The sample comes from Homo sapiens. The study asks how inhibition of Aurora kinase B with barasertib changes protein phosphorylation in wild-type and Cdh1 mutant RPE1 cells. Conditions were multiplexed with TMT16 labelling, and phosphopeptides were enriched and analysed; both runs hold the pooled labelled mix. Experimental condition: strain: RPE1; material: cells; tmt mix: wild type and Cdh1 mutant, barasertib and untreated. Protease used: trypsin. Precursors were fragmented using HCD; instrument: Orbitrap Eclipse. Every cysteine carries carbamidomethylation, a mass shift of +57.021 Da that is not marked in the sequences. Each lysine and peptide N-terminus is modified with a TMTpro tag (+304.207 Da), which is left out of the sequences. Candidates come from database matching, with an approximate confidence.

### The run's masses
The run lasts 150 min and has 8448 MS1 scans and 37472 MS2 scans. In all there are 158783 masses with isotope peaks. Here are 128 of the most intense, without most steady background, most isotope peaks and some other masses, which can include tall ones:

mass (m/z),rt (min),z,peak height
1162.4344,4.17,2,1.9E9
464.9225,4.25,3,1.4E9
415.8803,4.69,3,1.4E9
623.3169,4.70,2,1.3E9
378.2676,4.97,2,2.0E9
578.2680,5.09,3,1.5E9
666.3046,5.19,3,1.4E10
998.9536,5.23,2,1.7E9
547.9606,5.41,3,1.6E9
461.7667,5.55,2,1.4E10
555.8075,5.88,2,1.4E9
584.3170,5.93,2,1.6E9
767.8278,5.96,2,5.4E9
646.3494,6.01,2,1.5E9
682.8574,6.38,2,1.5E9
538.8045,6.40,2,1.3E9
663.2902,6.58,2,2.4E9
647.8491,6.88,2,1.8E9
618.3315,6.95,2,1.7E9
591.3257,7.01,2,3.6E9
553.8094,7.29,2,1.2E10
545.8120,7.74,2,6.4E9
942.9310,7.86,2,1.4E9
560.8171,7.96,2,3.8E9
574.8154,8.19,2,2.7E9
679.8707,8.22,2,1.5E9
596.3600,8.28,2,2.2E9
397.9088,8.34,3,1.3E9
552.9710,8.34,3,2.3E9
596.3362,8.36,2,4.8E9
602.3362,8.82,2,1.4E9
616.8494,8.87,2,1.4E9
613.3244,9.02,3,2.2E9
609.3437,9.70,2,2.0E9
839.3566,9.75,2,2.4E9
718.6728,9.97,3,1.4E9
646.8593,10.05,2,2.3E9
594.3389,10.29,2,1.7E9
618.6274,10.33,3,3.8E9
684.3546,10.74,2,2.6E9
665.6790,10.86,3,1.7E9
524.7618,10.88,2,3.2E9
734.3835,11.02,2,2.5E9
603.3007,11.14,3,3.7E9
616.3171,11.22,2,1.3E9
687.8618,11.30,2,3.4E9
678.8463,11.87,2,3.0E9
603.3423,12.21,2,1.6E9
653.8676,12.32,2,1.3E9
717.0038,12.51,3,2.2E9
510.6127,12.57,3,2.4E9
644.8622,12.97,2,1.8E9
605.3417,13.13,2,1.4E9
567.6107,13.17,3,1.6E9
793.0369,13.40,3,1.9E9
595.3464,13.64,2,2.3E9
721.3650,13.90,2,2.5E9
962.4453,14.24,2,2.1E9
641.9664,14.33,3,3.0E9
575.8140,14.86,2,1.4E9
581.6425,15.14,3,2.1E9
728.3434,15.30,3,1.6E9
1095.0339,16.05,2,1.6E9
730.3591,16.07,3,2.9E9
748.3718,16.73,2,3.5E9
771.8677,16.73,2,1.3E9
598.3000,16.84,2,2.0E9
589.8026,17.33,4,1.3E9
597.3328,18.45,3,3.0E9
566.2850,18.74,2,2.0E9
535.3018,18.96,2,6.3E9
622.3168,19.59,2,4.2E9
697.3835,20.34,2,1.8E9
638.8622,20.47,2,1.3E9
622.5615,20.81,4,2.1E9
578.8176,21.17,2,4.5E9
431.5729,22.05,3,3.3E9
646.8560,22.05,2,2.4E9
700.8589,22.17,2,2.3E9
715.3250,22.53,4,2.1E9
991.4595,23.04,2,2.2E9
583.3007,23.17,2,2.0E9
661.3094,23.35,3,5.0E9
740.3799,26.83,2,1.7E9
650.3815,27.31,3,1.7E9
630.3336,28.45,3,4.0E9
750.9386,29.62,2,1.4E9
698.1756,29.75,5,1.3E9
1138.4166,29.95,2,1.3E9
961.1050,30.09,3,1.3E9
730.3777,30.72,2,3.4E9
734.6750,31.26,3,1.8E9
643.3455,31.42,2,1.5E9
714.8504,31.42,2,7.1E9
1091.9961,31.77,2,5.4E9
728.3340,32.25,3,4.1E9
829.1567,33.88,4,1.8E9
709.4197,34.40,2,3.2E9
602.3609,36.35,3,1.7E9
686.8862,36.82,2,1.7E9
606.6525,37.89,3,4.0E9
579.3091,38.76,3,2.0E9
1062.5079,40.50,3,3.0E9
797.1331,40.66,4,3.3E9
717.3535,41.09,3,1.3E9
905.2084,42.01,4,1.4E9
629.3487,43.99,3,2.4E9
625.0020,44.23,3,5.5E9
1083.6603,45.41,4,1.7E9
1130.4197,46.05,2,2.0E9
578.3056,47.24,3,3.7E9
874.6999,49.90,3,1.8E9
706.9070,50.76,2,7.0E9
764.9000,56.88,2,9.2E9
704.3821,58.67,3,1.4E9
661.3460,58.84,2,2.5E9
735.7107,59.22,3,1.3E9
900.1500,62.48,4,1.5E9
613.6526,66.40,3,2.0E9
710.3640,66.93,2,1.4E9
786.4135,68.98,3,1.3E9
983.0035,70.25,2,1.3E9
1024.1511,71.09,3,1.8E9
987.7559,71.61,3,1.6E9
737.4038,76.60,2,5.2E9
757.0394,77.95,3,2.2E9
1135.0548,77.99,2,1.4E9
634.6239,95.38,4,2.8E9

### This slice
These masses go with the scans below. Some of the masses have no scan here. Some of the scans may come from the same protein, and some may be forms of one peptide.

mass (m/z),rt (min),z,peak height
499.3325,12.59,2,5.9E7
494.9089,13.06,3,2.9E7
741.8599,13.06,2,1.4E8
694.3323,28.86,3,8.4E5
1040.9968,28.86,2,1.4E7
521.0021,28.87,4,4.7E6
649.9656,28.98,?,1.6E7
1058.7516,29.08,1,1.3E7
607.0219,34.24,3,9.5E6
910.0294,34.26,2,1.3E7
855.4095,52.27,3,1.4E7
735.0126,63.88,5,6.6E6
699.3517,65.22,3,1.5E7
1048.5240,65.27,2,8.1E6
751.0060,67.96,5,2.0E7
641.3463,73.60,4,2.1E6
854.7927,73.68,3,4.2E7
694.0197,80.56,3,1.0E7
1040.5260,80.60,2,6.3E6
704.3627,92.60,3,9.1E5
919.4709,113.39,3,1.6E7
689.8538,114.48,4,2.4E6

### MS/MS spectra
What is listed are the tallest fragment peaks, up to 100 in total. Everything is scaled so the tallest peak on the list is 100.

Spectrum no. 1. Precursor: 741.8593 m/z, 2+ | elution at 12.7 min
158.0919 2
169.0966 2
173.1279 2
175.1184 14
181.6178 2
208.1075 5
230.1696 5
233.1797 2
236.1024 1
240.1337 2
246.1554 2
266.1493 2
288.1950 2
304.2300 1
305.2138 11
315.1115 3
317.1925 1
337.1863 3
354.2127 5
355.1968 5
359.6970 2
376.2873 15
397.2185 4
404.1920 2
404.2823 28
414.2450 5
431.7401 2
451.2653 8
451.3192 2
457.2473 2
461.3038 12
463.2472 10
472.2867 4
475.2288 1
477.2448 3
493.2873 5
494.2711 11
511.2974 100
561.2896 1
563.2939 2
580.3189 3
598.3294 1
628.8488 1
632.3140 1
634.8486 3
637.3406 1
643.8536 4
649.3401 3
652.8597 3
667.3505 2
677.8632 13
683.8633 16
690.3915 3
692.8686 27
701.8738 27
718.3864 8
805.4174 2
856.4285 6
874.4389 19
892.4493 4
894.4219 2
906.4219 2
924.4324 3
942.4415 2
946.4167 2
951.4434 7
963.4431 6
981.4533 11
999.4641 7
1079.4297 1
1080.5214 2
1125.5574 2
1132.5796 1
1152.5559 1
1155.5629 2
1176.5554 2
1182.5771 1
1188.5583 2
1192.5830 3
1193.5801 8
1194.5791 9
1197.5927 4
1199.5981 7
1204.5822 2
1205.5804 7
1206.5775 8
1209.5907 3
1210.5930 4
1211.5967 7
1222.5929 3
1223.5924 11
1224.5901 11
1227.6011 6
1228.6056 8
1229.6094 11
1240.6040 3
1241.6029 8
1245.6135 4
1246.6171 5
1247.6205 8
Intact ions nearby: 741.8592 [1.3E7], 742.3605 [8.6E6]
Assigned peaks: y1 +R at 175.12, y2 +A at 246.16, y3 +A at 317.19, y4 +P at 414.25, y5 +P at 511.30, y10 at 1079.43, b1 +V at 404.28, b2 +G at 461.30, b4 +PC at 718.39, b5 +S at 805.42, y1-NH3 at 158.09, y4-NH3 at 397.22, y5-NH3 at 494.27, y6-H3PO4 at 580.32, y7-H3PO4 at 667.35, y9-H3PO4 at 924.43, y10-H3PO4 at 981.45, b6-H3PO4 at 874.44, a1 at 376.29, a4 at 690.39, prec-H3PO4++ at 692.87, internal PA at 169.10, internal PAA at 240.13, internal PPA at 266.15, internal GPC at 315.11, internal PPAA at 337.19, cleaved tag at 305.21
Proposed peptide: VGPCSS[Phospho]PPAAR
Posterior probability: 98%
Competing matches: none in contention
Source protein: Disks large homolog 5 (DLG5, Q8TDM6)

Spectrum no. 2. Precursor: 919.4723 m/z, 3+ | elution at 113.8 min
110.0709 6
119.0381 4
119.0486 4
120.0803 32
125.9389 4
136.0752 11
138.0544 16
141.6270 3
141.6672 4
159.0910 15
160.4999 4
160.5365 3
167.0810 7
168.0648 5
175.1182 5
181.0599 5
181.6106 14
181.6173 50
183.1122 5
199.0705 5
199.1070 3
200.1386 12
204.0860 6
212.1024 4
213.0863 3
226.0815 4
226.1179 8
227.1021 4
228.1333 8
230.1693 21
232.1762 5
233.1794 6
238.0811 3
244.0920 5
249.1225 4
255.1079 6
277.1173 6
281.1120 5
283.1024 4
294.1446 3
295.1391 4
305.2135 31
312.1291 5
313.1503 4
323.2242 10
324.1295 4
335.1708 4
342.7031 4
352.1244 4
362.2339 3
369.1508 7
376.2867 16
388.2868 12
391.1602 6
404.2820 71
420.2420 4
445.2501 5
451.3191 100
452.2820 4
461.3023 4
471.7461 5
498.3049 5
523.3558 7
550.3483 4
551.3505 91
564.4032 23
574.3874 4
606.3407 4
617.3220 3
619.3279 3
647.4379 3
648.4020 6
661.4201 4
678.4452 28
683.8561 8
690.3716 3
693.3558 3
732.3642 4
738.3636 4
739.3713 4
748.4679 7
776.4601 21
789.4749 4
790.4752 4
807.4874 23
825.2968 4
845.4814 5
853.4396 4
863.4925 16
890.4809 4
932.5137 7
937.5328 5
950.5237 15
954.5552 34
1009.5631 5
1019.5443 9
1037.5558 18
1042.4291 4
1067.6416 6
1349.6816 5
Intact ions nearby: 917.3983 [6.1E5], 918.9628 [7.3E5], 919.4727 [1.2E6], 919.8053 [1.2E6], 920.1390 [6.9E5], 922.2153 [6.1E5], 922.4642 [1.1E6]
Assigned peaks: y1 +K at 451.32, y2 +I at 564.40, y3 +N at 678.45, y4 +E at 807.49, y5 +F at 954.56, y6 +I at 1067.64, b1 +V at 404.28, b2 +F at 551.35, b3 +P at 648.40, b4 +Q at 776.46, b5 +S at 863.49, b6 +S at 950.52, b7 +S at 1037.56, y3-NH3 at 661.42, y4-H2O at 789.47, y5-NH3 at 937.53, b5-H2O at 845.48, b6-H2O at 932.51, b7-H2O at 1019.54, b10-H3PO4 at 1349.68, a1 at 376.29, a2 at 523.36, a4 at 748.47, a7 at 1009.56, internal NI-CO at 200.14, internal EN-H2O at 226.08, internal PQ at 226.12, internal NI at 228.13, internal EN at 244.09, internal FE-CO at 249.12, internal FE at 277.12, internal PQS-H2O at 295.14, internal PQS at 313.15, internal FEN at 391.16, Imm-F at 120.08, Imm-W at 159.09, cleaved tag at 305.21
Proposed peptide: VFPQSSSWS[Phospho]GQNIFENIK
Posterior probability: 98%
Competing matches: none in contention
Source protein: Disks large homolog 5 (DLG5, Q8TDM6)

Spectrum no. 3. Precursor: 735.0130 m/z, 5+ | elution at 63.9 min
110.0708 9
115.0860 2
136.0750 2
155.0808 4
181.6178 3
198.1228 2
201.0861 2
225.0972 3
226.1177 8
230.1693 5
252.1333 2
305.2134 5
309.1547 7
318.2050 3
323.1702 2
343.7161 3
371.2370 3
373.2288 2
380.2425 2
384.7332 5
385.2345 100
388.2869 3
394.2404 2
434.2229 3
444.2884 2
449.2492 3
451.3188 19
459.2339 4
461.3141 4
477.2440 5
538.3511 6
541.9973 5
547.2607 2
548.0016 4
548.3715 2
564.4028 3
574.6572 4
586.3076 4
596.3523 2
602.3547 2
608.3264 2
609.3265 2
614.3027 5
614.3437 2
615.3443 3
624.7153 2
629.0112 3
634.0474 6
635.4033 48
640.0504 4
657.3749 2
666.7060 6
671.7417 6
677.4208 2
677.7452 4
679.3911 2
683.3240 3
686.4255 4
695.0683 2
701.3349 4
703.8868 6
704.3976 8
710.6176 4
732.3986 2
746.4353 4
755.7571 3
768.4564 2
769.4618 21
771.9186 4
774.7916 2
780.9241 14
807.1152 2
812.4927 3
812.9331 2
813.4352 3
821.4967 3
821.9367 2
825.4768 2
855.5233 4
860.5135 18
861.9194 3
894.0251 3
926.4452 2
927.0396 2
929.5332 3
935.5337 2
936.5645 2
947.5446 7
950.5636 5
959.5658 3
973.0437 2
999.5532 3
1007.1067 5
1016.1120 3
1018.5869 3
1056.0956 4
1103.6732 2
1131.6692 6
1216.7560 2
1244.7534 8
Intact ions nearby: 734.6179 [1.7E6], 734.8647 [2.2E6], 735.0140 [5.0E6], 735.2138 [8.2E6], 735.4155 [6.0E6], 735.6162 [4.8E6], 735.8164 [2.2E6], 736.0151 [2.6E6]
Assigned peaks: y1 +K at 451.32, y2 +S at 538.35, y3 +P at 635.40, y3++ at 318.21, y5 +PQ at 860.51, y6 +S at 947.54, y11++ at 703.89, y12++ +G at 732.40, y13++ +P at 780.92, y21+++ at 935.53, b1 +R at 461.31, b3 +PQ at 686.43, b3++ at 343.72, b4++ +T[Phospho] at 434.22, b9+++ at 574.66, b10+++ +Y at 629.01, b11++ +L at 999.55, b11+++ at 666.71, b12++ +L at 1056.10, b12+++ at 704.40, b14+++ +PG at 755.76, b16+++ +PG at 807.12, y4-NH3 at 746.44, y4-H2O++ at 373.23, y6-H2O at 929.53, y13-H2O++ at 771.92, b4-H3PO4 at 769.46, b4-H3PO4++ at 385.23, b9-H3PO4++ at 812.49, b11-H3PO4++ at 950.56, b12-H3PO4++ at 1007.11, internal PG at 155.08, internal PQ-CO at 198.12, internal HS at 225.10, internal PQ at 226.12, internal PGP at 252.13, internal PGPG at 309.15, internal PQP at 323.17, internal PGPGPA at 477.24, internal PGPAHS at 547.26, internal PPKID at 855.52, internal PPKIDY at 1018.59, Imm-H at 110.07, Imm-Y at 136.08, cleaved tag at 305.21
Proposed peptide: RPQT[Phospho]PPKIDYLLPGPGPAHSPQPSK
Posterior probability: 99%
Competing matches: none in contention
Source protein: Disks large homolog 5 (DLG5, Q8TDM6)

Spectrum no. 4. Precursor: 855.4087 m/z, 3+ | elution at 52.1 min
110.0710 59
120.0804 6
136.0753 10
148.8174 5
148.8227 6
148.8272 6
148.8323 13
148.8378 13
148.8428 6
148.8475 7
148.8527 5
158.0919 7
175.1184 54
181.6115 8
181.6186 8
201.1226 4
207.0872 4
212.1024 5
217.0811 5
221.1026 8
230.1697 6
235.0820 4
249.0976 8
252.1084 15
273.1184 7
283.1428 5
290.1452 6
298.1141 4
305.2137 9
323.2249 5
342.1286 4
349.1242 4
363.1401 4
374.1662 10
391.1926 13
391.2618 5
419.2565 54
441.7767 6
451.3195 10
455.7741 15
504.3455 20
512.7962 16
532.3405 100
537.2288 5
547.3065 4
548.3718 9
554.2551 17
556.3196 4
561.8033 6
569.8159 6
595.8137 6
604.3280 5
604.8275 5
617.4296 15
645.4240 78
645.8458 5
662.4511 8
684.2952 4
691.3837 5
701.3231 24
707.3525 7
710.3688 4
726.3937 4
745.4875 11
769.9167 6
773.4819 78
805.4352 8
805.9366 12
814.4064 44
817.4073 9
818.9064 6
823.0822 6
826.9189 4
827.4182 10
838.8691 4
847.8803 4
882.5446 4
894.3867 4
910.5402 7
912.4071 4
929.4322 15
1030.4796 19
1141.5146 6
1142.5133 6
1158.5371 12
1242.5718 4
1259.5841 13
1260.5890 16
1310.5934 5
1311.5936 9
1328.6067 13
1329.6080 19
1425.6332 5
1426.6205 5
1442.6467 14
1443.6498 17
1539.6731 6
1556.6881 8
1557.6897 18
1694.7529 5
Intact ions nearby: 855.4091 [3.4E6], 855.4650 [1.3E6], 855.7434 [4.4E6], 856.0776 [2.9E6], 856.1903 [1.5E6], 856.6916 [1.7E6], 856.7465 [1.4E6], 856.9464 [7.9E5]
Assigned peaks: y1 +R at 175.12, y2 +D at 290.15, y3 +T at 391.19, y4 +Y at 554.26, y5 +F at 701.32, y6 +I at 814.41, y7 +D at 929.43, y8 +T at 1030.48, y9 +Q at 1158.54, y10 +T at 1259.58, b1 +N at 419.26, b2 +L at 532.34, b3 +I at 645.42, b4 +Q at 773.48, b5 +H at 910.54, b5++ at 455.77, b6++ +N at 512.80, b7++ +N at 569.82, y1-NH3 at 158.09, y2-NH3 at 273.12, y3-NH3 at 374.17, y4-NH3 at 537.23, y5-NH3 at 684.30, y7-NH3 at 912.41, y9-NH3 at 1141.51, y11-H3PO4 at 1328.61, y12-H3PO4 at 1442.65, y13-H3PO4 at 1556.69, b8-H3PO4++ at 604.33, b12-H3PO4++ at 826.92, a1 at 391.26, a2 at 504.35, a3 at 617.43, a4 at 745.49, a5 at 882.54, internal TD at 217.08, internal HN at 252.11, Imm-H at 110.07, Imm-F at 120.08, Imm-Y at 136.08, cleaved tag at 305.21, b8-H3PO4++ 13C at 604.83, y9-NH3 13C at 1142.51, y10 13C at 1260.59, y11-H3PO4 13C at 1329.61, y12-H3PO4 13C at 1443.65
Proposed peptide: NLIQHNNS[Phospho]TQTDIFYTDR
Posterior probability: 99%
Competing matches: none in contention
Source protein: Disks large homolog 5 (DLG5, Q8TDM6)

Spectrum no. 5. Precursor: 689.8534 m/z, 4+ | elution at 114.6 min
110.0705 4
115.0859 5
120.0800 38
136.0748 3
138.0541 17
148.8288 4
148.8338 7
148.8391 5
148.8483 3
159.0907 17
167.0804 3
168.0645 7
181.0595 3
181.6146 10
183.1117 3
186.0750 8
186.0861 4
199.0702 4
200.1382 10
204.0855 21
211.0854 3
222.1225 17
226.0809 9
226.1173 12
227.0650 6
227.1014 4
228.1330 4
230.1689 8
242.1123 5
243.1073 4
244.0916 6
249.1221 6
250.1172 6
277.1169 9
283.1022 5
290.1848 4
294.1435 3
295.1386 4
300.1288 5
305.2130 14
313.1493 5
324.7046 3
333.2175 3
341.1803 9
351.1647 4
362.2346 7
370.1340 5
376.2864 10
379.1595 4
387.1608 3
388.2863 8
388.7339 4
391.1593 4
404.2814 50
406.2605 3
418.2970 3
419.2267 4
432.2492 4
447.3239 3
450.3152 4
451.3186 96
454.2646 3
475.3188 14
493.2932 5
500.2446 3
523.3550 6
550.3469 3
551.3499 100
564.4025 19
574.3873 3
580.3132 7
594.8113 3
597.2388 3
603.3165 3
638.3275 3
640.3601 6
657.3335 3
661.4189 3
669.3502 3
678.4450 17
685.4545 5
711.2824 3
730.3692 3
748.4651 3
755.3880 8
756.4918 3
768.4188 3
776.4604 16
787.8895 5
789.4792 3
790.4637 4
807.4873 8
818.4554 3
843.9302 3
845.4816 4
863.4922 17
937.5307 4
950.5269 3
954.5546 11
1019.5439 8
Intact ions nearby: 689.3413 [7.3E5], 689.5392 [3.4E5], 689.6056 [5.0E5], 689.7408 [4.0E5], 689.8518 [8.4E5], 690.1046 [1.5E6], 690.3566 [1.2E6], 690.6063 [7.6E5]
The same neutral mass as scan 2, in a different charge state. A modification may sit on another residue here, which would move the fragments between the two sites. Recurring here: that scan's b4, b5, b6, y1, y2, y3, y4 and y5.
Assigned peaks: y1 +K at 451.32, y2 +I at 564.40, y3 +N at 678.45, y4 +E at 807.49, y5 +F at 954.55, b1 +V at 404.28, b2 +F at 551.35, b4 +PQ at 776.46, b5 +S at 863.49, b6 +S at 950.53, y3-NH3 at 661.42, y4-H2O at 789.48, y4-NH3 at 790.46, y5-NH3 at 937.53, b5-H2O at 845.48, b7-H3PO4 at 1019.54, a1 at 376.29, a2 at 523.36, a4 at 748.47, internal GQ at 186.09, internal NI-CO at 200.14, internal EN-H2O at 226.08, internal PQ at 226.12, internal NI at 228.13, internal QN at 243.11, internal EN at 244.09, internal FE-CO at 249.12, internal FE at 277.12, internal PQS-H2O at 295.14, internal GQN at 300.13, internal PQS at 313.15, internal SGQN at 387.16, internal FEN at 391.16, Imm-F at 120.08, Imm-W at 159.09, cleaved tag at 305.21
Proposed peptide: VFPQSSS[Phospho]WSGQNIFENIK
Posterior probability: 75%
Competing matches: VFPQSSSWS[Phospho]GQNIFENIK [10%]; VFPQSS[Phospho]SWSGQNIFENIK [10%]
The fragments leave the site open.
Source protein: Disks large homolog 5 (DLG5, Q8TDM6)

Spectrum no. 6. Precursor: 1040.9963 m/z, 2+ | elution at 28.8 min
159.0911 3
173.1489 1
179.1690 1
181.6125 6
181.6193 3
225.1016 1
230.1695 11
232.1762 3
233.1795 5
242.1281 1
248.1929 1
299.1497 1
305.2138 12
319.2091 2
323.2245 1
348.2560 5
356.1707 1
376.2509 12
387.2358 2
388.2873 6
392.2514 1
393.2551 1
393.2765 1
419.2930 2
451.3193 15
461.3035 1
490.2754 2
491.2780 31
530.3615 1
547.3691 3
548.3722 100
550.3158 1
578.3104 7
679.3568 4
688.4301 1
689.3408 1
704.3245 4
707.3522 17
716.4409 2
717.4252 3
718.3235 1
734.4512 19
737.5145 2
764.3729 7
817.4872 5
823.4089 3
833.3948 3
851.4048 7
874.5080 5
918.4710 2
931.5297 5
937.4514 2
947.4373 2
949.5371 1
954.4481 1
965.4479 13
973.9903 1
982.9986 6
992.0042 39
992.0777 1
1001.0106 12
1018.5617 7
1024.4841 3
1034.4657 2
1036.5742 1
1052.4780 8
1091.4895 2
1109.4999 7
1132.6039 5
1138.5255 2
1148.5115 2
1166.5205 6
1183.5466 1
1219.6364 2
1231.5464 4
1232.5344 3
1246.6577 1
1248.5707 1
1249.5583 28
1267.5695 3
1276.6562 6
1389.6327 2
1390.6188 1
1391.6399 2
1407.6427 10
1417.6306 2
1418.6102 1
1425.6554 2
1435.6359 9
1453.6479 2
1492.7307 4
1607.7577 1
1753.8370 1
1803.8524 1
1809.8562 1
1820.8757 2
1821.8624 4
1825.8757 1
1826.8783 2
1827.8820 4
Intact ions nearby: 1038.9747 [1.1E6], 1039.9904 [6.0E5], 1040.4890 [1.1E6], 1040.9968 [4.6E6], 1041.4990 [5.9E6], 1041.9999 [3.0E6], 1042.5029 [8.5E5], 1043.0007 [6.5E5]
Assigned peaks: y1 +K at 451.32, y2 +P at 548.37, y3 +W at 734.45, b1 +A at 376.25, b2 +D at 491.28, b3 +S at 578.31, b4 +E at 707.35, b5 +G at 764.37, b6 +S at 851.40, b7 +N at 965.45, b8 +S at 1052.48, b9 +G at 1109.50, b10 +G at 1166.52, y2-H2O at 530.36, y3-H2O at 716.44, y3-NH3 at 717.43, y4-H3PO4 at 817.49, y5-H3PO4 at 874.51, y6-H3PO4 at 931.53, y7-H3PO4 at 1018.56, y8-H3PO4 at 1132.60, y9-H3PO4 at 1219.64, y10-H3PO4 at 1276.66, y12-H3PO4 at 1492.73, y13-H3PO4 at 1607.76, b4-H2O at 689.34, b6-H2O at 833.39, b7-H2O at 947.44, b8-H2O at 1034.47, b9-H2O at 1091.49, b10-H2O at 1148.51, b11-H3PO4 at 1249.56, b12-H3PO4 at 1435.64, a1 at 348.26, a3 at 550.32, a4 at 679.36, a6 at 823.41, a7 at 937.45, a8 at 1024.48, a10 at 1138.53, prec-H3PO4++ at 992.00, Imm-W at 159.09, cleaved tag at 305.21
Proposed peptide: ADSEGSNSGGT[Phospho]WPK
Posterior probability: 99%
Competing matches: none in contention
Source protein: Disks large homolog 5 (DLG5, Q8TDM6)

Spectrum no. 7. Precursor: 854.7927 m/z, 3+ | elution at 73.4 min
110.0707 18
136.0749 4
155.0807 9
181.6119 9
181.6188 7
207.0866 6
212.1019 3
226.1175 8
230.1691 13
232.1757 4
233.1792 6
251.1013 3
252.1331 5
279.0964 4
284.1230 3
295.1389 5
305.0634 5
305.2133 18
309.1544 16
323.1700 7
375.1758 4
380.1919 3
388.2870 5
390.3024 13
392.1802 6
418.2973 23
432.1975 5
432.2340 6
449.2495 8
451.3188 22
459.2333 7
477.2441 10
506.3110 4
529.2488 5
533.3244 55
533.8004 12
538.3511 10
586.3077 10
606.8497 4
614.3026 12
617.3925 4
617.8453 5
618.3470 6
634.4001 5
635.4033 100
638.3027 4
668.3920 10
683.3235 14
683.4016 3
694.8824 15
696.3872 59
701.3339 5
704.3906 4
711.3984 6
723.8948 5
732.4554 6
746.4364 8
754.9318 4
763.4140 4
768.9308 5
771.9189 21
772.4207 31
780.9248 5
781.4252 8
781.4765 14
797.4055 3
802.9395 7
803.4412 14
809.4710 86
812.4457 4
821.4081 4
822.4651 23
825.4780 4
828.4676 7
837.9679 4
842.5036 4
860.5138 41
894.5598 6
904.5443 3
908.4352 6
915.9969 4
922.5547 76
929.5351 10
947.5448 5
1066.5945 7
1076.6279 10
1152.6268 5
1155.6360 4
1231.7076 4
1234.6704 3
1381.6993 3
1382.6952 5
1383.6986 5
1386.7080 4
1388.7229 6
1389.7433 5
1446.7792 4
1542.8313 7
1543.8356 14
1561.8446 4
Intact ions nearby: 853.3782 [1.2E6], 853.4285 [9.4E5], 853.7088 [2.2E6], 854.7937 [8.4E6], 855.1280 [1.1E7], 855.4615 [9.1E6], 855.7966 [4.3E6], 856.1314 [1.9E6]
Compared with scan 3, the neutral mass is about 1108.67 Da lighter. Shared peaks include scan 3's y1, y2, y3 and y5.
Assigned peaks: y1 +K at 451.32, y2 +S at 538.35, y3 +P at 635.40, y5 +PQ at 860.51, b1 +I at 418.30, b2 +D at 533.32, b3 +Y at 696.39, b4 +L at 809.47, b5 +L at 922.55, b7 +PG at 1076.63, y3-H2O at 617.39, y4-NH3 at 746.44, y5-H2O at 842.50, y6-H3PO4 at 929.54, y7-H3PO4 at 1066.59, y7-H3PO4++ at 533.80, y9-H3PO4++ at 617.85, y11-H3PO4++ at 694.88, y13-H3PO4 at 1542.83, y13-H3PO4++ at 771.92, y14-H3PO4++ at 828.47, b5-H2O at 904.54, b13-H3PO4++ at 802.94, a1 at 390.30, a3 at 668.39, a4 at 781.48, a5 at 894.56, internal PG at 155.08, internal GPG at 212.10, internal PQ at 226.12, internal DY-CO at 251.10, internal PGP at 252.13, internal DY at 279.10, internal HS[Phospho] at 305.06, internal PGPG at 309.15, internal PQP at 323.17, internal DYL at 392.18, internal PGPGPA at 477.24, Imm-H at 110.07, Imm-Y at 136.07, cleaved tag at 305.21, y9-H3PO4++ 13C at 618.35, y13-H3PO4++ 13C at 772.42
Proposed peptide: IDYLLPGPGPAHS[Phospho]PQPSK
Posterior probability: 99%
Competing matches: none in contention
Source protein: Disks large homolog 5 (DLG5, Q8TDM6)

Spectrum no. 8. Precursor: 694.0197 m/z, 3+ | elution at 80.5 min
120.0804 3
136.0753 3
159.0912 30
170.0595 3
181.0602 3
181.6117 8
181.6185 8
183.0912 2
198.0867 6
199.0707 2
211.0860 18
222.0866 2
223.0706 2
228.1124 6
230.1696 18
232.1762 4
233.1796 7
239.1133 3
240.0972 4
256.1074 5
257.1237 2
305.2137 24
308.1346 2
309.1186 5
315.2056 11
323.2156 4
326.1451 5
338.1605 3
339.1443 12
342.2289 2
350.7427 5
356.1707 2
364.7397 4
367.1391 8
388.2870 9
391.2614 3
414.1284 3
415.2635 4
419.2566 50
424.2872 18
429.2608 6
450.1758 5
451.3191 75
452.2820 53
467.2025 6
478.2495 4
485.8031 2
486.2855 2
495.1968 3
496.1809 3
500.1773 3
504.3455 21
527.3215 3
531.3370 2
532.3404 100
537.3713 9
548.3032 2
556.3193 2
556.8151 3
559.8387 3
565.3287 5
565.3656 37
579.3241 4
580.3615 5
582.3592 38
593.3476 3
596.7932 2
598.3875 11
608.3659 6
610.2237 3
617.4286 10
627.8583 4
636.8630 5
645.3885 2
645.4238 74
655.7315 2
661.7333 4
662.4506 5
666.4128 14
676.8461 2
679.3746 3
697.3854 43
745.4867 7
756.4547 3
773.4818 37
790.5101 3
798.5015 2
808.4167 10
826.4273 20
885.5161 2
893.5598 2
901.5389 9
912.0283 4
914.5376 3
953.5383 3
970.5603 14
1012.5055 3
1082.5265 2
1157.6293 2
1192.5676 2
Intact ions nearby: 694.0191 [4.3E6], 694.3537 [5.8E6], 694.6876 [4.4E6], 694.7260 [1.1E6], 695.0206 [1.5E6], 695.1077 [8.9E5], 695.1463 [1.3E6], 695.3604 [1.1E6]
Assigned peaks: y1 +K at 451.32, y2 +M at 582.36, y3 +D at 697.39, y4 +E at 826.43, y5 +W at 1012.51, b1 +N at 419.26, b2 +L at 532.34, b3 +L at 645.42, b4 +Q at 773.48, b5 +Q at 901.54, y2-NH3 at 565.33, y3-H2O at 679.37, y4-H2O at 808.42, b4-NH3 at 756.45, b6-H3PO4 at 970.56, a1 at 391.26, a2 at 504.35, a3 at 617.43, a4 at 745.49, internal QQ at 257.12, Imm-W at 159.09, cleaved tag at 305.21
Proposed peptide: NLLQQS[Phospho]WEDMK
Posterior probability: 99%
Competing matches: none in contention
Source protein: Disks large homolog 5 (DLG5, Q8TDM6)

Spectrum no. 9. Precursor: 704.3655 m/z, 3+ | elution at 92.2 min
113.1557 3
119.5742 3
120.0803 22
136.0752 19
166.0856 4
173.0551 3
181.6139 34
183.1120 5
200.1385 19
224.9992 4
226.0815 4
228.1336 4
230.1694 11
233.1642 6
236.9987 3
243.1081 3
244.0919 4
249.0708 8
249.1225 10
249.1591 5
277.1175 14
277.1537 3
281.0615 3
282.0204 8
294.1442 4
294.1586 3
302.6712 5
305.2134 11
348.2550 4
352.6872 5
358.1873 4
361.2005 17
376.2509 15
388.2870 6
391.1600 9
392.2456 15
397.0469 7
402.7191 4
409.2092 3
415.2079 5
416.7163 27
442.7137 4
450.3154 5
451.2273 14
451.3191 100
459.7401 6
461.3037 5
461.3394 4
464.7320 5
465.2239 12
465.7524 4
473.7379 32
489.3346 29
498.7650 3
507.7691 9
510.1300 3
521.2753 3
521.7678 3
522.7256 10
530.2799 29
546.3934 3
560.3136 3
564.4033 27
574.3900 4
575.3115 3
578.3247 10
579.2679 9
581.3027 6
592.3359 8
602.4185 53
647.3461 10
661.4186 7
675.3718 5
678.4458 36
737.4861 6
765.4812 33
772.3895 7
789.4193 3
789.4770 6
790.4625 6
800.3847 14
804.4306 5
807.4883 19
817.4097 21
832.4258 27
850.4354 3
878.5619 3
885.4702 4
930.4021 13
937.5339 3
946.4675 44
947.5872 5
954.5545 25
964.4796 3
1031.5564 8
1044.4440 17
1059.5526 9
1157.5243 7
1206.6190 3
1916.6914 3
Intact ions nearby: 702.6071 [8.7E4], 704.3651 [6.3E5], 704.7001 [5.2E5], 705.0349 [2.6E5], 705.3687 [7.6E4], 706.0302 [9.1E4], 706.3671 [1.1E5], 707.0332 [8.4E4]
Relative to scan 2, this peptide measures about 645.32 Da lighter. Recurring here: that scan's y1, y2, y3, y4 and y5. Shifted by that mass: scan 2's b7 to 392.25 (b1 here).
Assigned peaks: y1 +K at 451.32, y2 +I at 564.40, y3 +N at 678.45, y4 +E at 807.49, y5 +F at 954.55, b1 +S at 392.25, b2 +W at 578.32, b5 +S[Phospho]GQ at 930.40, b6 +N at 1044.44, b7 +I at 1157.52, y2-H2O at 546.39, y3-NH3 at 661.42, y4-H2O at 789.48, y4-NH3 at 790.46, y5-NH3 at 937.53, y9-NH3++ at 675.37, b2-H2O at 560.31, b3-H3PO4 at 647.35, b5-H3PO4 at 832.43, b6-H3PO4 at 946.47, b7-H3PO4 at 1059.55, b8-H3PO4 at 1206.62, internal FEN at 391.16, Imm-F at 120.08, cleaved tag at 305.21
Proposed peptide: SWS[Phospho]GQNIFENIK
Posterior probability: 99%
Competing matches: none in contention
Source protein: Disks large homolog 5 (DLG5, Q8TDM6)

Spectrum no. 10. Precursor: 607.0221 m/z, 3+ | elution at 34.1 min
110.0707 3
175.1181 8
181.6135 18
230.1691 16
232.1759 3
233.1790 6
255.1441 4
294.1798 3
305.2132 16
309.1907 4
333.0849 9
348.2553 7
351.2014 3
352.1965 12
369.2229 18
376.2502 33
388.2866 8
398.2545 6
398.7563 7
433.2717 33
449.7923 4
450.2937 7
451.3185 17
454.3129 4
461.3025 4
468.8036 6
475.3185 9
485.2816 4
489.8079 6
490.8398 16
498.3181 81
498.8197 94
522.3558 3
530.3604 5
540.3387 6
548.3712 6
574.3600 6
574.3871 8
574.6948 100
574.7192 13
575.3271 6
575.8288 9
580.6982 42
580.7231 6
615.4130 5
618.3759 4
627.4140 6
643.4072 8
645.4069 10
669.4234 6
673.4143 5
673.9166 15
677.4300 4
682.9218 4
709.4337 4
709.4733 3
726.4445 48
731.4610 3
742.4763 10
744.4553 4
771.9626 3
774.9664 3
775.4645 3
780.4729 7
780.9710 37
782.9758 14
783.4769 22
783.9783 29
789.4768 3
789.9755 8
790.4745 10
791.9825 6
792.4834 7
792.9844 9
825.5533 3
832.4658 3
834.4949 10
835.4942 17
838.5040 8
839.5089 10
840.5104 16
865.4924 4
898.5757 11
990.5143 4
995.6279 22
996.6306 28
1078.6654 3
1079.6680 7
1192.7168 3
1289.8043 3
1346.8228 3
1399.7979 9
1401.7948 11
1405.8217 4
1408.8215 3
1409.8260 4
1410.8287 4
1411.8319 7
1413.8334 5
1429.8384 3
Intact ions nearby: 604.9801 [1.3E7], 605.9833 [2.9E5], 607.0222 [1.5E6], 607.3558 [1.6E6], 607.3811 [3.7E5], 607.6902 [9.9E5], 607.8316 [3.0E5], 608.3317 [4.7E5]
Assigned peaks: y1 +R at 175.12, y3 +PP at 369.22, y5 +PK at 898.58, y5++ at 449.79, y6 +P at 995.63, y6++ at 498.32, b1 +A at 376.25, b2 +G at 433.27, b4 +PL at 643.41, y2-NH3 at 255.14, y3-NH3 at 352.20, y6-NH3++ at 489.81, y7-H3PO4 at 1078.67, y10-H3PO4++ at 673.41, b5-H3PO4 at 726.44, a1 at 348.26, a4 at 615.41, prec-H3PO4+++ at 574.36, internal PPK at 627.41, cleaved tag at 305.21, y6++ 13C at 498.82
Proposed peptide: AGPLT[Phospho]PPKPPR
Posterior probability: 99%
Competing matches: none in contention
Source protein: Disks large homolog 5 (DLG5, Q8TDM6)

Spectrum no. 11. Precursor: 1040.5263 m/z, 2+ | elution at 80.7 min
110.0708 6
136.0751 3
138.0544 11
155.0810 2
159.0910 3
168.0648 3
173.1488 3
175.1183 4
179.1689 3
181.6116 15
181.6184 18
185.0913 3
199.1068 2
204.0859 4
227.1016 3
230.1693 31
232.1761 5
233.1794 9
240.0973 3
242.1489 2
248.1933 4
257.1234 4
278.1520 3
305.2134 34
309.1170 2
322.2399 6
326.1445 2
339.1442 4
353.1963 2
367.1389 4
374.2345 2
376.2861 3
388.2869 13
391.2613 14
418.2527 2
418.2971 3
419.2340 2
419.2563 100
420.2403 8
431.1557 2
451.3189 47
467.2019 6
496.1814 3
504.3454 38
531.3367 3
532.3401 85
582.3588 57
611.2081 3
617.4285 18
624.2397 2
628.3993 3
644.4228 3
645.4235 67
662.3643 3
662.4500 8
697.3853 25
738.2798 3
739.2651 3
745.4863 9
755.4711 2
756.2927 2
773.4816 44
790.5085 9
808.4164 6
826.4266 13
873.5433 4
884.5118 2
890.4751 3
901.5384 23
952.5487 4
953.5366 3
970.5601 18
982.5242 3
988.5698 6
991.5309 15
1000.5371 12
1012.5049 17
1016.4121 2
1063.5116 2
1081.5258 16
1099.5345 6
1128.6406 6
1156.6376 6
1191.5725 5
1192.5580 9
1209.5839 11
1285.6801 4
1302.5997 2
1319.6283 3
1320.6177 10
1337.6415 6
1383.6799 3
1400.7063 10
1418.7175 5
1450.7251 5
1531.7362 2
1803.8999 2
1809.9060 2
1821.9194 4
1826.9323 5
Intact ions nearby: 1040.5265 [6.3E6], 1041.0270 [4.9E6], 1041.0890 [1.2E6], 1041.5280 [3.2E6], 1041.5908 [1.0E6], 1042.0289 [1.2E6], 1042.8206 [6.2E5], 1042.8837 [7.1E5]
The same neutral mass as scan 8, at another charge and at about the same time. The peaks in common include that scan's b3, b4, b5, y1, y2, y3, y4 and y5.
Assigned peaks: y1 +K at 451.32, y2 +M at 582.36, y3 +D at 697.39, y4 +E at 826.43, y5 +W at 1012.50, b1 +N at 419.26, b2 +L at 532.34, b3 +L at 645.42, b4 +Q at 773.48, b5 +Q at 901.54, y4-H2O at 808.42, y6-H3PO4 at 1081.53, y7-H3PO4 at 1209.58, y8-H3PO4 at 1337.64, y9-H3PO4 at 1450.73, b3-NH3 at 628.40, b4-H2O at 755.47, b5-NH3 at 884.51, b6-H3PO4 at 970.56, b7-H3PO4 at 1156.64, b8-H3PO4 at 1285.68, b9-H3PO4 at 1400.71, b10-H3PO4 at 1531.74, a1 at 391.26, a2 at 504.35, a3 at 617.43, a4 at 745.49, a5 at 873.54, prec-H3PO4++ at 991.53, internal LQ at 242.15, internal QQ at 257.12, internal WED at 431.16, Imm-W at 159.09, cleaved tag at 305.21
Proposed peptide: NLLQQS[Phospho]WEDMK
Posterior probability: 99%
Competing matches: none in contention
Source protein: Disks large homolog 5 (DLG5, Q8TDM6)

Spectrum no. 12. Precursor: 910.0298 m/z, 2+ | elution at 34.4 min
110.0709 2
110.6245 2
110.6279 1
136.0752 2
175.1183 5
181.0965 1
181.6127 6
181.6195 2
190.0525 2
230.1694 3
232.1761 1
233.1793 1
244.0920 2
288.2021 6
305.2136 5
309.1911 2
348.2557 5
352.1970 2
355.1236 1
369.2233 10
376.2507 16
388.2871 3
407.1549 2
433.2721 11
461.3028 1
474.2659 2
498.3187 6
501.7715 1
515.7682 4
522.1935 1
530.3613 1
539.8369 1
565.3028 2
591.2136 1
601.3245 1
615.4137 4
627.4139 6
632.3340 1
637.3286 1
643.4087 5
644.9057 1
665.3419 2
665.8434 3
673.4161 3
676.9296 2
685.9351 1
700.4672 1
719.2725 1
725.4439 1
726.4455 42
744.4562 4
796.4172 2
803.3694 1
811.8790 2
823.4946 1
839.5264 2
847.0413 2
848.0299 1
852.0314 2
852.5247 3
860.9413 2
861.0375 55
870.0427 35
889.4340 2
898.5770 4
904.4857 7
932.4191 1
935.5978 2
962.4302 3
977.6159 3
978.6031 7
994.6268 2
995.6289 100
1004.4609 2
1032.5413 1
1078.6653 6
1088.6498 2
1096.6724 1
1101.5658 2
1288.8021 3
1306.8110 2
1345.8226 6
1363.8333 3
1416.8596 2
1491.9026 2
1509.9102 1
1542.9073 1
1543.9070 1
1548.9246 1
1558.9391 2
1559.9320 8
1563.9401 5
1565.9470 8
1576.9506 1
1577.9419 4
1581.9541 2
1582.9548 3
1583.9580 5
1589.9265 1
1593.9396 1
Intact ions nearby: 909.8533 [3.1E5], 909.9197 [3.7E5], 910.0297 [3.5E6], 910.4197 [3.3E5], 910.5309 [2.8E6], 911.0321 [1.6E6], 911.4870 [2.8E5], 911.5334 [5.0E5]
The same neutral mass as scan 10, at another charge and at about the same time. The peaks in common include scan 10's b1, b2, b4, y1, y3, y5, y6 and y6++.
Assigned peaks: y1 +R at 175.12, y3 +PP at 369.22, y5 +PK at 898.58, y6 +P at 995.63, y6++ at 498.32, b1 +A at 376.25, b2 +G at 433.27, b4 +PL at 643.41, y3-NH3 at 352.20, y6-NH3 at 978.60, y7-H3PO4 at 1078.67, y7-H3PO4++ at 539.84, y9-H3PO4 at 1288.80, y9-H3PO4++ at 644.91, y10-H3PO4 at 1345.82, y10-H3PO4++ at 673.42, b5-H3PO4 at 726.45, b6-H3PO4 at 823.49, b8-H3PO4++ at 676.93, a1 at 348.26, a4 at 615.41, prec-H3PO4++ at 861.04, internal PK at 530.36, internal PPK at 627.41, cleaved tag at 305.21
Proposed peptide: AGPLT[Phospho]PPKPPR
Posterior probability: 99%
Competing matches: none in contention
Source protein: Disks large homolog 5 (DLG5, Q8TDM6)

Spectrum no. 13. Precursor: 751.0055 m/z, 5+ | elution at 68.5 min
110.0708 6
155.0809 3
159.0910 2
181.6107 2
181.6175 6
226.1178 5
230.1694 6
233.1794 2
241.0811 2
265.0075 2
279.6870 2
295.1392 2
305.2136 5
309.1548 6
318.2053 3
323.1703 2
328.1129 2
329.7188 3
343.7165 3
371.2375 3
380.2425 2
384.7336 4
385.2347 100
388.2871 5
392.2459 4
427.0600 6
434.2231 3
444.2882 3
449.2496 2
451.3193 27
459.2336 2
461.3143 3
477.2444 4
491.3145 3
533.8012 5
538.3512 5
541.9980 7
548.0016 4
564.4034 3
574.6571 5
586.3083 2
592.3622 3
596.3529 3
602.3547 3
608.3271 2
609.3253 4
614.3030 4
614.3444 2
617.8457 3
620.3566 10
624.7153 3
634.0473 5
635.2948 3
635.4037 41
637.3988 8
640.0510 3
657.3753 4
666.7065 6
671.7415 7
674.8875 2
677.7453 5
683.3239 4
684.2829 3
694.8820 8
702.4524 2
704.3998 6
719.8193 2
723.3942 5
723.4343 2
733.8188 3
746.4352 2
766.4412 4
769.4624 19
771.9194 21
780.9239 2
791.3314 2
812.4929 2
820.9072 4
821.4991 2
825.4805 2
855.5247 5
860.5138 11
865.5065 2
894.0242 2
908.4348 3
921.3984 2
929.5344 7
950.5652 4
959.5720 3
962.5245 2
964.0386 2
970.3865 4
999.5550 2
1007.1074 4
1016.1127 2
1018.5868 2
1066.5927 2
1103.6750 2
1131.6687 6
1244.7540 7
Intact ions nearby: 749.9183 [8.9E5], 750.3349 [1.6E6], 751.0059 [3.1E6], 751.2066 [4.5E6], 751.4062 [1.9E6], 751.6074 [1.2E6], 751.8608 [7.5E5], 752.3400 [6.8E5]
Relative to scan 3, the neutral mass is about 79.96 Da heavier. Recurring here: scan 3's b11++, b11+++, b12+++, y1, y2, y3, y3++ and y5. Moved by the same mass, divided by the ion's charge: that scan's y13++ to 820.91.
Assigned peaks: y1 +K at 451.32, y2 +S at 538.35, y3 +P at 635.40, y3++ at 318.21, y5 +PQ at 860.51, y13++ at 820.91, b1 +R at 461.31, b2++ +P at 279.69, b3++ +Q at 343.72, b4++ +T[Phospho] at 434.22, b9+++ at 574.66, b11++ +YL at 999.56, b11+++ at 666.71, b12+++ +L at 704.40, y4-NH3 at 746.44, y6-H3PO4 at 929.53, y7-H3PO4 at 1066.59, y7-H3PO4++ at 533.80, y9-H3PO4++ at 617.85, y11-H3PO4++ at 694.88, y12-H3PO4++ at 723.39, y13-H3PO4++ at 771.92, b4-H3PO4 at 769.46, b4-H3PO4++ at 385.23, b9-H3PO4++ at 812.49, b10-H3PO4++ at 894.02, b11-H3PO4++ at 950.57, b12-H3PO4++ at 1007.11, internal PG at 155.08, internal PQ at 226.12, internal PGPG at 309.15, internal PQP at 323.17, internal PGPGPA at 477.24, internal PPKID at 855.52, internal PPKIDY at 1018.59, Imm-H at 110.07, cleaved tag at 305.21
Proposed peptide: RPQT[Phospho]PPKIDYLLPGPGPAHS[Phospho]PQPSK
Posterior probability: 99%
Competing matches: none in contention
Source protein: Disks large homolog 5 (DLG5, Q8TDM6)

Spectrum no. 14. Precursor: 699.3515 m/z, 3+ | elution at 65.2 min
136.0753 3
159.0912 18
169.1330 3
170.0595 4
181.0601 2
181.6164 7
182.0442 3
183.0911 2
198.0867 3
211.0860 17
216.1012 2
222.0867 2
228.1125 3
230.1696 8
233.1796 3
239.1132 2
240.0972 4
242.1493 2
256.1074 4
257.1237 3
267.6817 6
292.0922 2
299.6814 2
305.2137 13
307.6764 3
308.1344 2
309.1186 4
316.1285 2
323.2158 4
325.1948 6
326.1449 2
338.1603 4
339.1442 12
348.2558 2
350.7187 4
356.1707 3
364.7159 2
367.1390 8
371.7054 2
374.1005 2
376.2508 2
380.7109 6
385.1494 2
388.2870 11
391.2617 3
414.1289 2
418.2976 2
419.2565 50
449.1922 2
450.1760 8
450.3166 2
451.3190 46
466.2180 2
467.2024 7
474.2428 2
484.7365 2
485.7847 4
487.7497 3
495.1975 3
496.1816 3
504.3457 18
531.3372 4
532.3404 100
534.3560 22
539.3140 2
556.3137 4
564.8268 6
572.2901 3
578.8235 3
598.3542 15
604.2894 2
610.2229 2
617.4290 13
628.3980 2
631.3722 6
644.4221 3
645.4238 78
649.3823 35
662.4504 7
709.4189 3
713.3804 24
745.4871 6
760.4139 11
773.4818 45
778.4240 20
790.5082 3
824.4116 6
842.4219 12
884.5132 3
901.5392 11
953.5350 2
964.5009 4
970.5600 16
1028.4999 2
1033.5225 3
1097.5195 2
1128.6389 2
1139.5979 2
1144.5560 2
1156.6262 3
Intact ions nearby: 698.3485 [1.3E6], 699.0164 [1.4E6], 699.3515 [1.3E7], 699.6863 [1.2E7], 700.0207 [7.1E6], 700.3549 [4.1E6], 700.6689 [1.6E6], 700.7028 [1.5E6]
Compared with scan 11, the neutral mass is about 15.99 Da heavier. Shared peaks include scan 11's b1, b2, b3, b4, b5 and y1. Shifted by that mass: that scan's y2 to 598.35, y3 to 713.38, y4 to 842.42, y5 to 1028.50.
Assigned peaks: y1 +K at 451.32, y2 +M[Oxidation] at 598.35, y2++ at 299.68, y3 +D at 713.38, y4 +E at 842.42, y5 +W at 1028.50, b1 +N at 419.26, b2 +L at 532.34, b3 +L at 645.42, b4 +Q at 773.48, b5 +Q at 901.54, y2-CH4SO at 534.36, y2-CH4SO++ at 267.68, y3-CH4SO at 649.38, y4-CH4SO at 778.42, y4-H2O at 824.41, y5-CH4SO at 964.50, y6-H3PO4 at 1097.52, b3-NH3 at 628.40, b5-NH3 at 884.51, b6-H3PO4 at 970.56, a1 at 391.26, a2 at 504.35, a3 at 617.43, a4 at 745.49, internal LQ at 242.15, internal QQ at 257.12, internal WE at 316.13, Imm-W at 159.09, cleaved tag at 305.21
Proposed peptide: NLLQQS[Phospho]WEDM[Oxidation]K
Posterior probability: 99%
Competing matches: none in contention
Source protein: Disks large homolog 5 (DLG5, Q8TDM6)

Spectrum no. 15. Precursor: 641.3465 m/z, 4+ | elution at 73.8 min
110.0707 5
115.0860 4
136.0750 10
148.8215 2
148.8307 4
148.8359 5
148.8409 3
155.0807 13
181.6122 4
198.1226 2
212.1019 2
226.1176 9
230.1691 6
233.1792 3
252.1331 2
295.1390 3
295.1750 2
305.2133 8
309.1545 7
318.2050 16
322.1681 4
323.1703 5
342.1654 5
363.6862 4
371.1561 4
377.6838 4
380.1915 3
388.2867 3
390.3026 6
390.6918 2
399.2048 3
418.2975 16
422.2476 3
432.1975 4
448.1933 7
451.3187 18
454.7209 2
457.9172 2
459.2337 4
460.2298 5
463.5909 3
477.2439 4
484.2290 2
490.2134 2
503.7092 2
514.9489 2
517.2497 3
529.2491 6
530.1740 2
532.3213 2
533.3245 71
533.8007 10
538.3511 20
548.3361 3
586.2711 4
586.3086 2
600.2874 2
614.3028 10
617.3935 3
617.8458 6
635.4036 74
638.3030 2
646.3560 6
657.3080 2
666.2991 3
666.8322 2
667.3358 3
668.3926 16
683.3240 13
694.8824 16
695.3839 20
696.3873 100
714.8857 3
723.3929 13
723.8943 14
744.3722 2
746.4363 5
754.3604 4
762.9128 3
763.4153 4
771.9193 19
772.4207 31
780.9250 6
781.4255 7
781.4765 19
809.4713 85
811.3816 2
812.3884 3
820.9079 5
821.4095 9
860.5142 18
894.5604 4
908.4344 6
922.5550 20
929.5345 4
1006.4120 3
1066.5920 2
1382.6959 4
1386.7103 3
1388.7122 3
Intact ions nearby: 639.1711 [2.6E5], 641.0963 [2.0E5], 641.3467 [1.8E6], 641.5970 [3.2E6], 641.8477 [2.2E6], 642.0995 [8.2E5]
The same neutral mass as scan 7, at another charge and at about the same time. Shared peaks include scan 7's b2, b3, b4, b5, y1, y2, y3 and y5.
Assigned peaks: y1 +K at 451.32, y2 +S at 538.35, y3 +P at 635.40, y3++ at 318.21, y5 +PQ at 860.51, y9++ at 666.83, y13++ at 820.91, b1 +I at 418.30, b2 +D at 533.32, b3 +Y at 696.39, b4 +L at 809.47, b5 +L at 922.56, y3-H2O at 617.39, y4-NH3 at 746.44, y5-NH3++ at 422.25, y6-H3PO4 at 929.53, y7-H3PO4 at 1066.59, y7-H3PO4++ at 533.80, y9-H3PO4++ at 617.85, y10-H3PO4++ at 646.36, y11-H3PO4++ at 694.88, y12-H3PO4++ at 723.39, y13-H3PO4++ at 771.92, y13-NH3++ at 812.39, a1 at 390.30, a3 at 668.39, a4 at 781.48, a5 at 894.56, internal PG at 155.08, internal PQ-CO at 198.12, internal GPG at 212.10, internal PQ at 226.12, internal PGP at 252.13, internal PGPG at 309.15, internal PQP at 323.17, internal PGPAH at 460.23, internal PGPGPA at 477.24, internal HS[Phospho]PQ at 530.17, Imm-H at 110.07, Imm-Y at 136.08, cleaved tag at 305.21, y9++ 13C at 667.34, y11-H3PO4++ 13C at 695.38, y12-H3PO4++ 13C at 723.89, y13-H3PO4++ 13C at 772.42, y13++ 13C at 821.41
Proposed peptide: IDYLLPGPGPAHS[Phospho]PQPSK
Posterior probability: 99%
Competing matches: none in contention
Source protein: Disks large homolog 5 (DLG5, Q8TDM6)

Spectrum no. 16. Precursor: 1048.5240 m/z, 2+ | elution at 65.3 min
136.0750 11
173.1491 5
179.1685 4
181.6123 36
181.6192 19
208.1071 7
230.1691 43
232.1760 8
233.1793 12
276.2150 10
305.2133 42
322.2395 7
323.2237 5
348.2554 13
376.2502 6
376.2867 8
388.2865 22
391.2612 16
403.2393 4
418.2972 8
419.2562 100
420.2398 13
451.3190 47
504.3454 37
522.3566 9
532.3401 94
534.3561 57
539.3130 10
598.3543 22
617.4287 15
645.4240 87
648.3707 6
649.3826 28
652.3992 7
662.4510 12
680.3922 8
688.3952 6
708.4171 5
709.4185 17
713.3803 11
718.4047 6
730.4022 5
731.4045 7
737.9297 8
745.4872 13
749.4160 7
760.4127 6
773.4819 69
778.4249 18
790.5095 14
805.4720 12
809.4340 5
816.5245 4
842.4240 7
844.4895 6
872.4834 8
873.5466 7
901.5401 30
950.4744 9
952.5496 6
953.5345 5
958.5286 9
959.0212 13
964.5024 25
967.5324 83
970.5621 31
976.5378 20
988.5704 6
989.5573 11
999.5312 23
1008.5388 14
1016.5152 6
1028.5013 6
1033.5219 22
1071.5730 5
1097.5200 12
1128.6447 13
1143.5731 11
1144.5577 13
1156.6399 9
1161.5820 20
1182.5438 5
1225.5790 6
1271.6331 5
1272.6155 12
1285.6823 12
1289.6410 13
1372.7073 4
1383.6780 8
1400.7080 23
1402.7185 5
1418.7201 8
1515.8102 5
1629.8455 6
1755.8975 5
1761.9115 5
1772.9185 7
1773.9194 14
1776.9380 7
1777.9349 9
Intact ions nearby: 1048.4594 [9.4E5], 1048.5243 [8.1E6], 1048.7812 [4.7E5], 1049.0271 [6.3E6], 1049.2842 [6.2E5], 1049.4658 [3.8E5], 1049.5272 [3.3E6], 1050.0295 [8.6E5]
The same neutral mass as scan 14, in a different charge state and at about the same time. The peaks in common include scan 14's b3, b4, b5, y1, y2, y3, y4 and y5.
Assigned peaks: y1 +K at 451.32, y2 +M[Oxidation] at 598.35, y3 +D at 713.38, y4 +E at 842.42, y5 +W at 1028.50, b1 +N at 419.26, b2 +L at 532.34, b3 +L at 645.42, b4 +Q at 773.48, b5 +Q at 901.54, y2-CH4SO at 534.36, y3-CH4SO at 649.38, y4-CH4SO at 778.42, y5-CH4SO at 964.50, y6-H3PO4 at 1097.52, y7-H3PO4 at 1225.58, b6-H3PO4 at 970.56, b7-H3PO4 at 1156.64, b8-H3PO4 at 1285.68, b9-H3PO4 at 1400.71, a1 at 391.26, a2 at 504.35, a3 at 617.43, a4 at 745.49, a5 at 873.55, prec-H3PO4++ at 999.53, prec-CH4SO++ at 1016.52, cleaved tag at 305.21
Proposed peptide: NLLQQS[Phospho]WEDM[Oxidation]K
Posterior probability: 99%
Competing matches: none in contention
Source protein: Disks large homolog 5 (DLG5, Q8TDM6)

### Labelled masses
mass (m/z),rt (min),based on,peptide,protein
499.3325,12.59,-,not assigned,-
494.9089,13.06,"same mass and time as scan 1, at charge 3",VGPCSS[Phospho]PPAAR,DLG5
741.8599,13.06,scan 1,VGPCSS[Phospho]PPAAR,DLG5
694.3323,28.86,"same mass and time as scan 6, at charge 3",ADSEGSNSGGT[Phospho]WPK,DLG5
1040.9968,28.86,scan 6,ADSEGSNSGGT[Phospho]WPK,DLG5
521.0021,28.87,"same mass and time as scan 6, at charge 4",ADSEGSNSGGT[Phospho]WPK,DLG5
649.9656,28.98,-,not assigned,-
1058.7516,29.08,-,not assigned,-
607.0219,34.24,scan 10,AGPLT[Phospho]PPKPPR,DLG5
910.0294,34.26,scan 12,AGPLT[Phospho]PPKPPR,DLG5
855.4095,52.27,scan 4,NLIQHNNS[Phospho]TQTDIFYTDR,DLG5
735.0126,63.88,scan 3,RPQT[Phospho]PPKIDYLLPGPGPAHSPQPSK,DLG5
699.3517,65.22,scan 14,NLLQQS[Phospho]WEDM[Oxidation]K,DLG5
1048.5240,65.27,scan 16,NLLQQS[Phospho]WEDM[Oxidation]K,DLG5
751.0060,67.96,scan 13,RPQT[Phospho]PPKIDYLLPGPGPAHS[Phospho]PQPSK,DLG5
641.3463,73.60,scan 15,IDYLLPGPGPAHS[Phospho]PQPSK,DLG5
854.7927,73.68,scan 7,IDYLLPGPGPAHS[Phospho]PQPSK,DLG5
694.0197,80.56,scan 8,NLLQQS[Phospho]WEDMK,DLG5
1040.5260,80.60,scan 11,NLLQQS[Phospho]WEDMK,DLG5
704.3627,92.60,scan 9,SWS[Phospho]GQNIFENIK,DLG5
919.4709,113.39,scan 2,VFPQSSSWS[Phospho]GQNIFENIK,DLG5
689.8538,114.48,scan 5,VFPQSSS[Phospho]WSGQNIFENIK (site uncertain),DLG5

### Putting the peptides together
- Scans 1, 2, 3, 4, 5, 6, 7, 8, 9, 10, 11, 12, 13, 14, 15 and 16: 9 peptides of Disks large homolog 5 (DLG5, Q8TDM6). These scans cover residues 259-269, 795-812, 834-851, 936-949, 981-1005, 1007-1017 and 1204-1214 of its 1919 residues.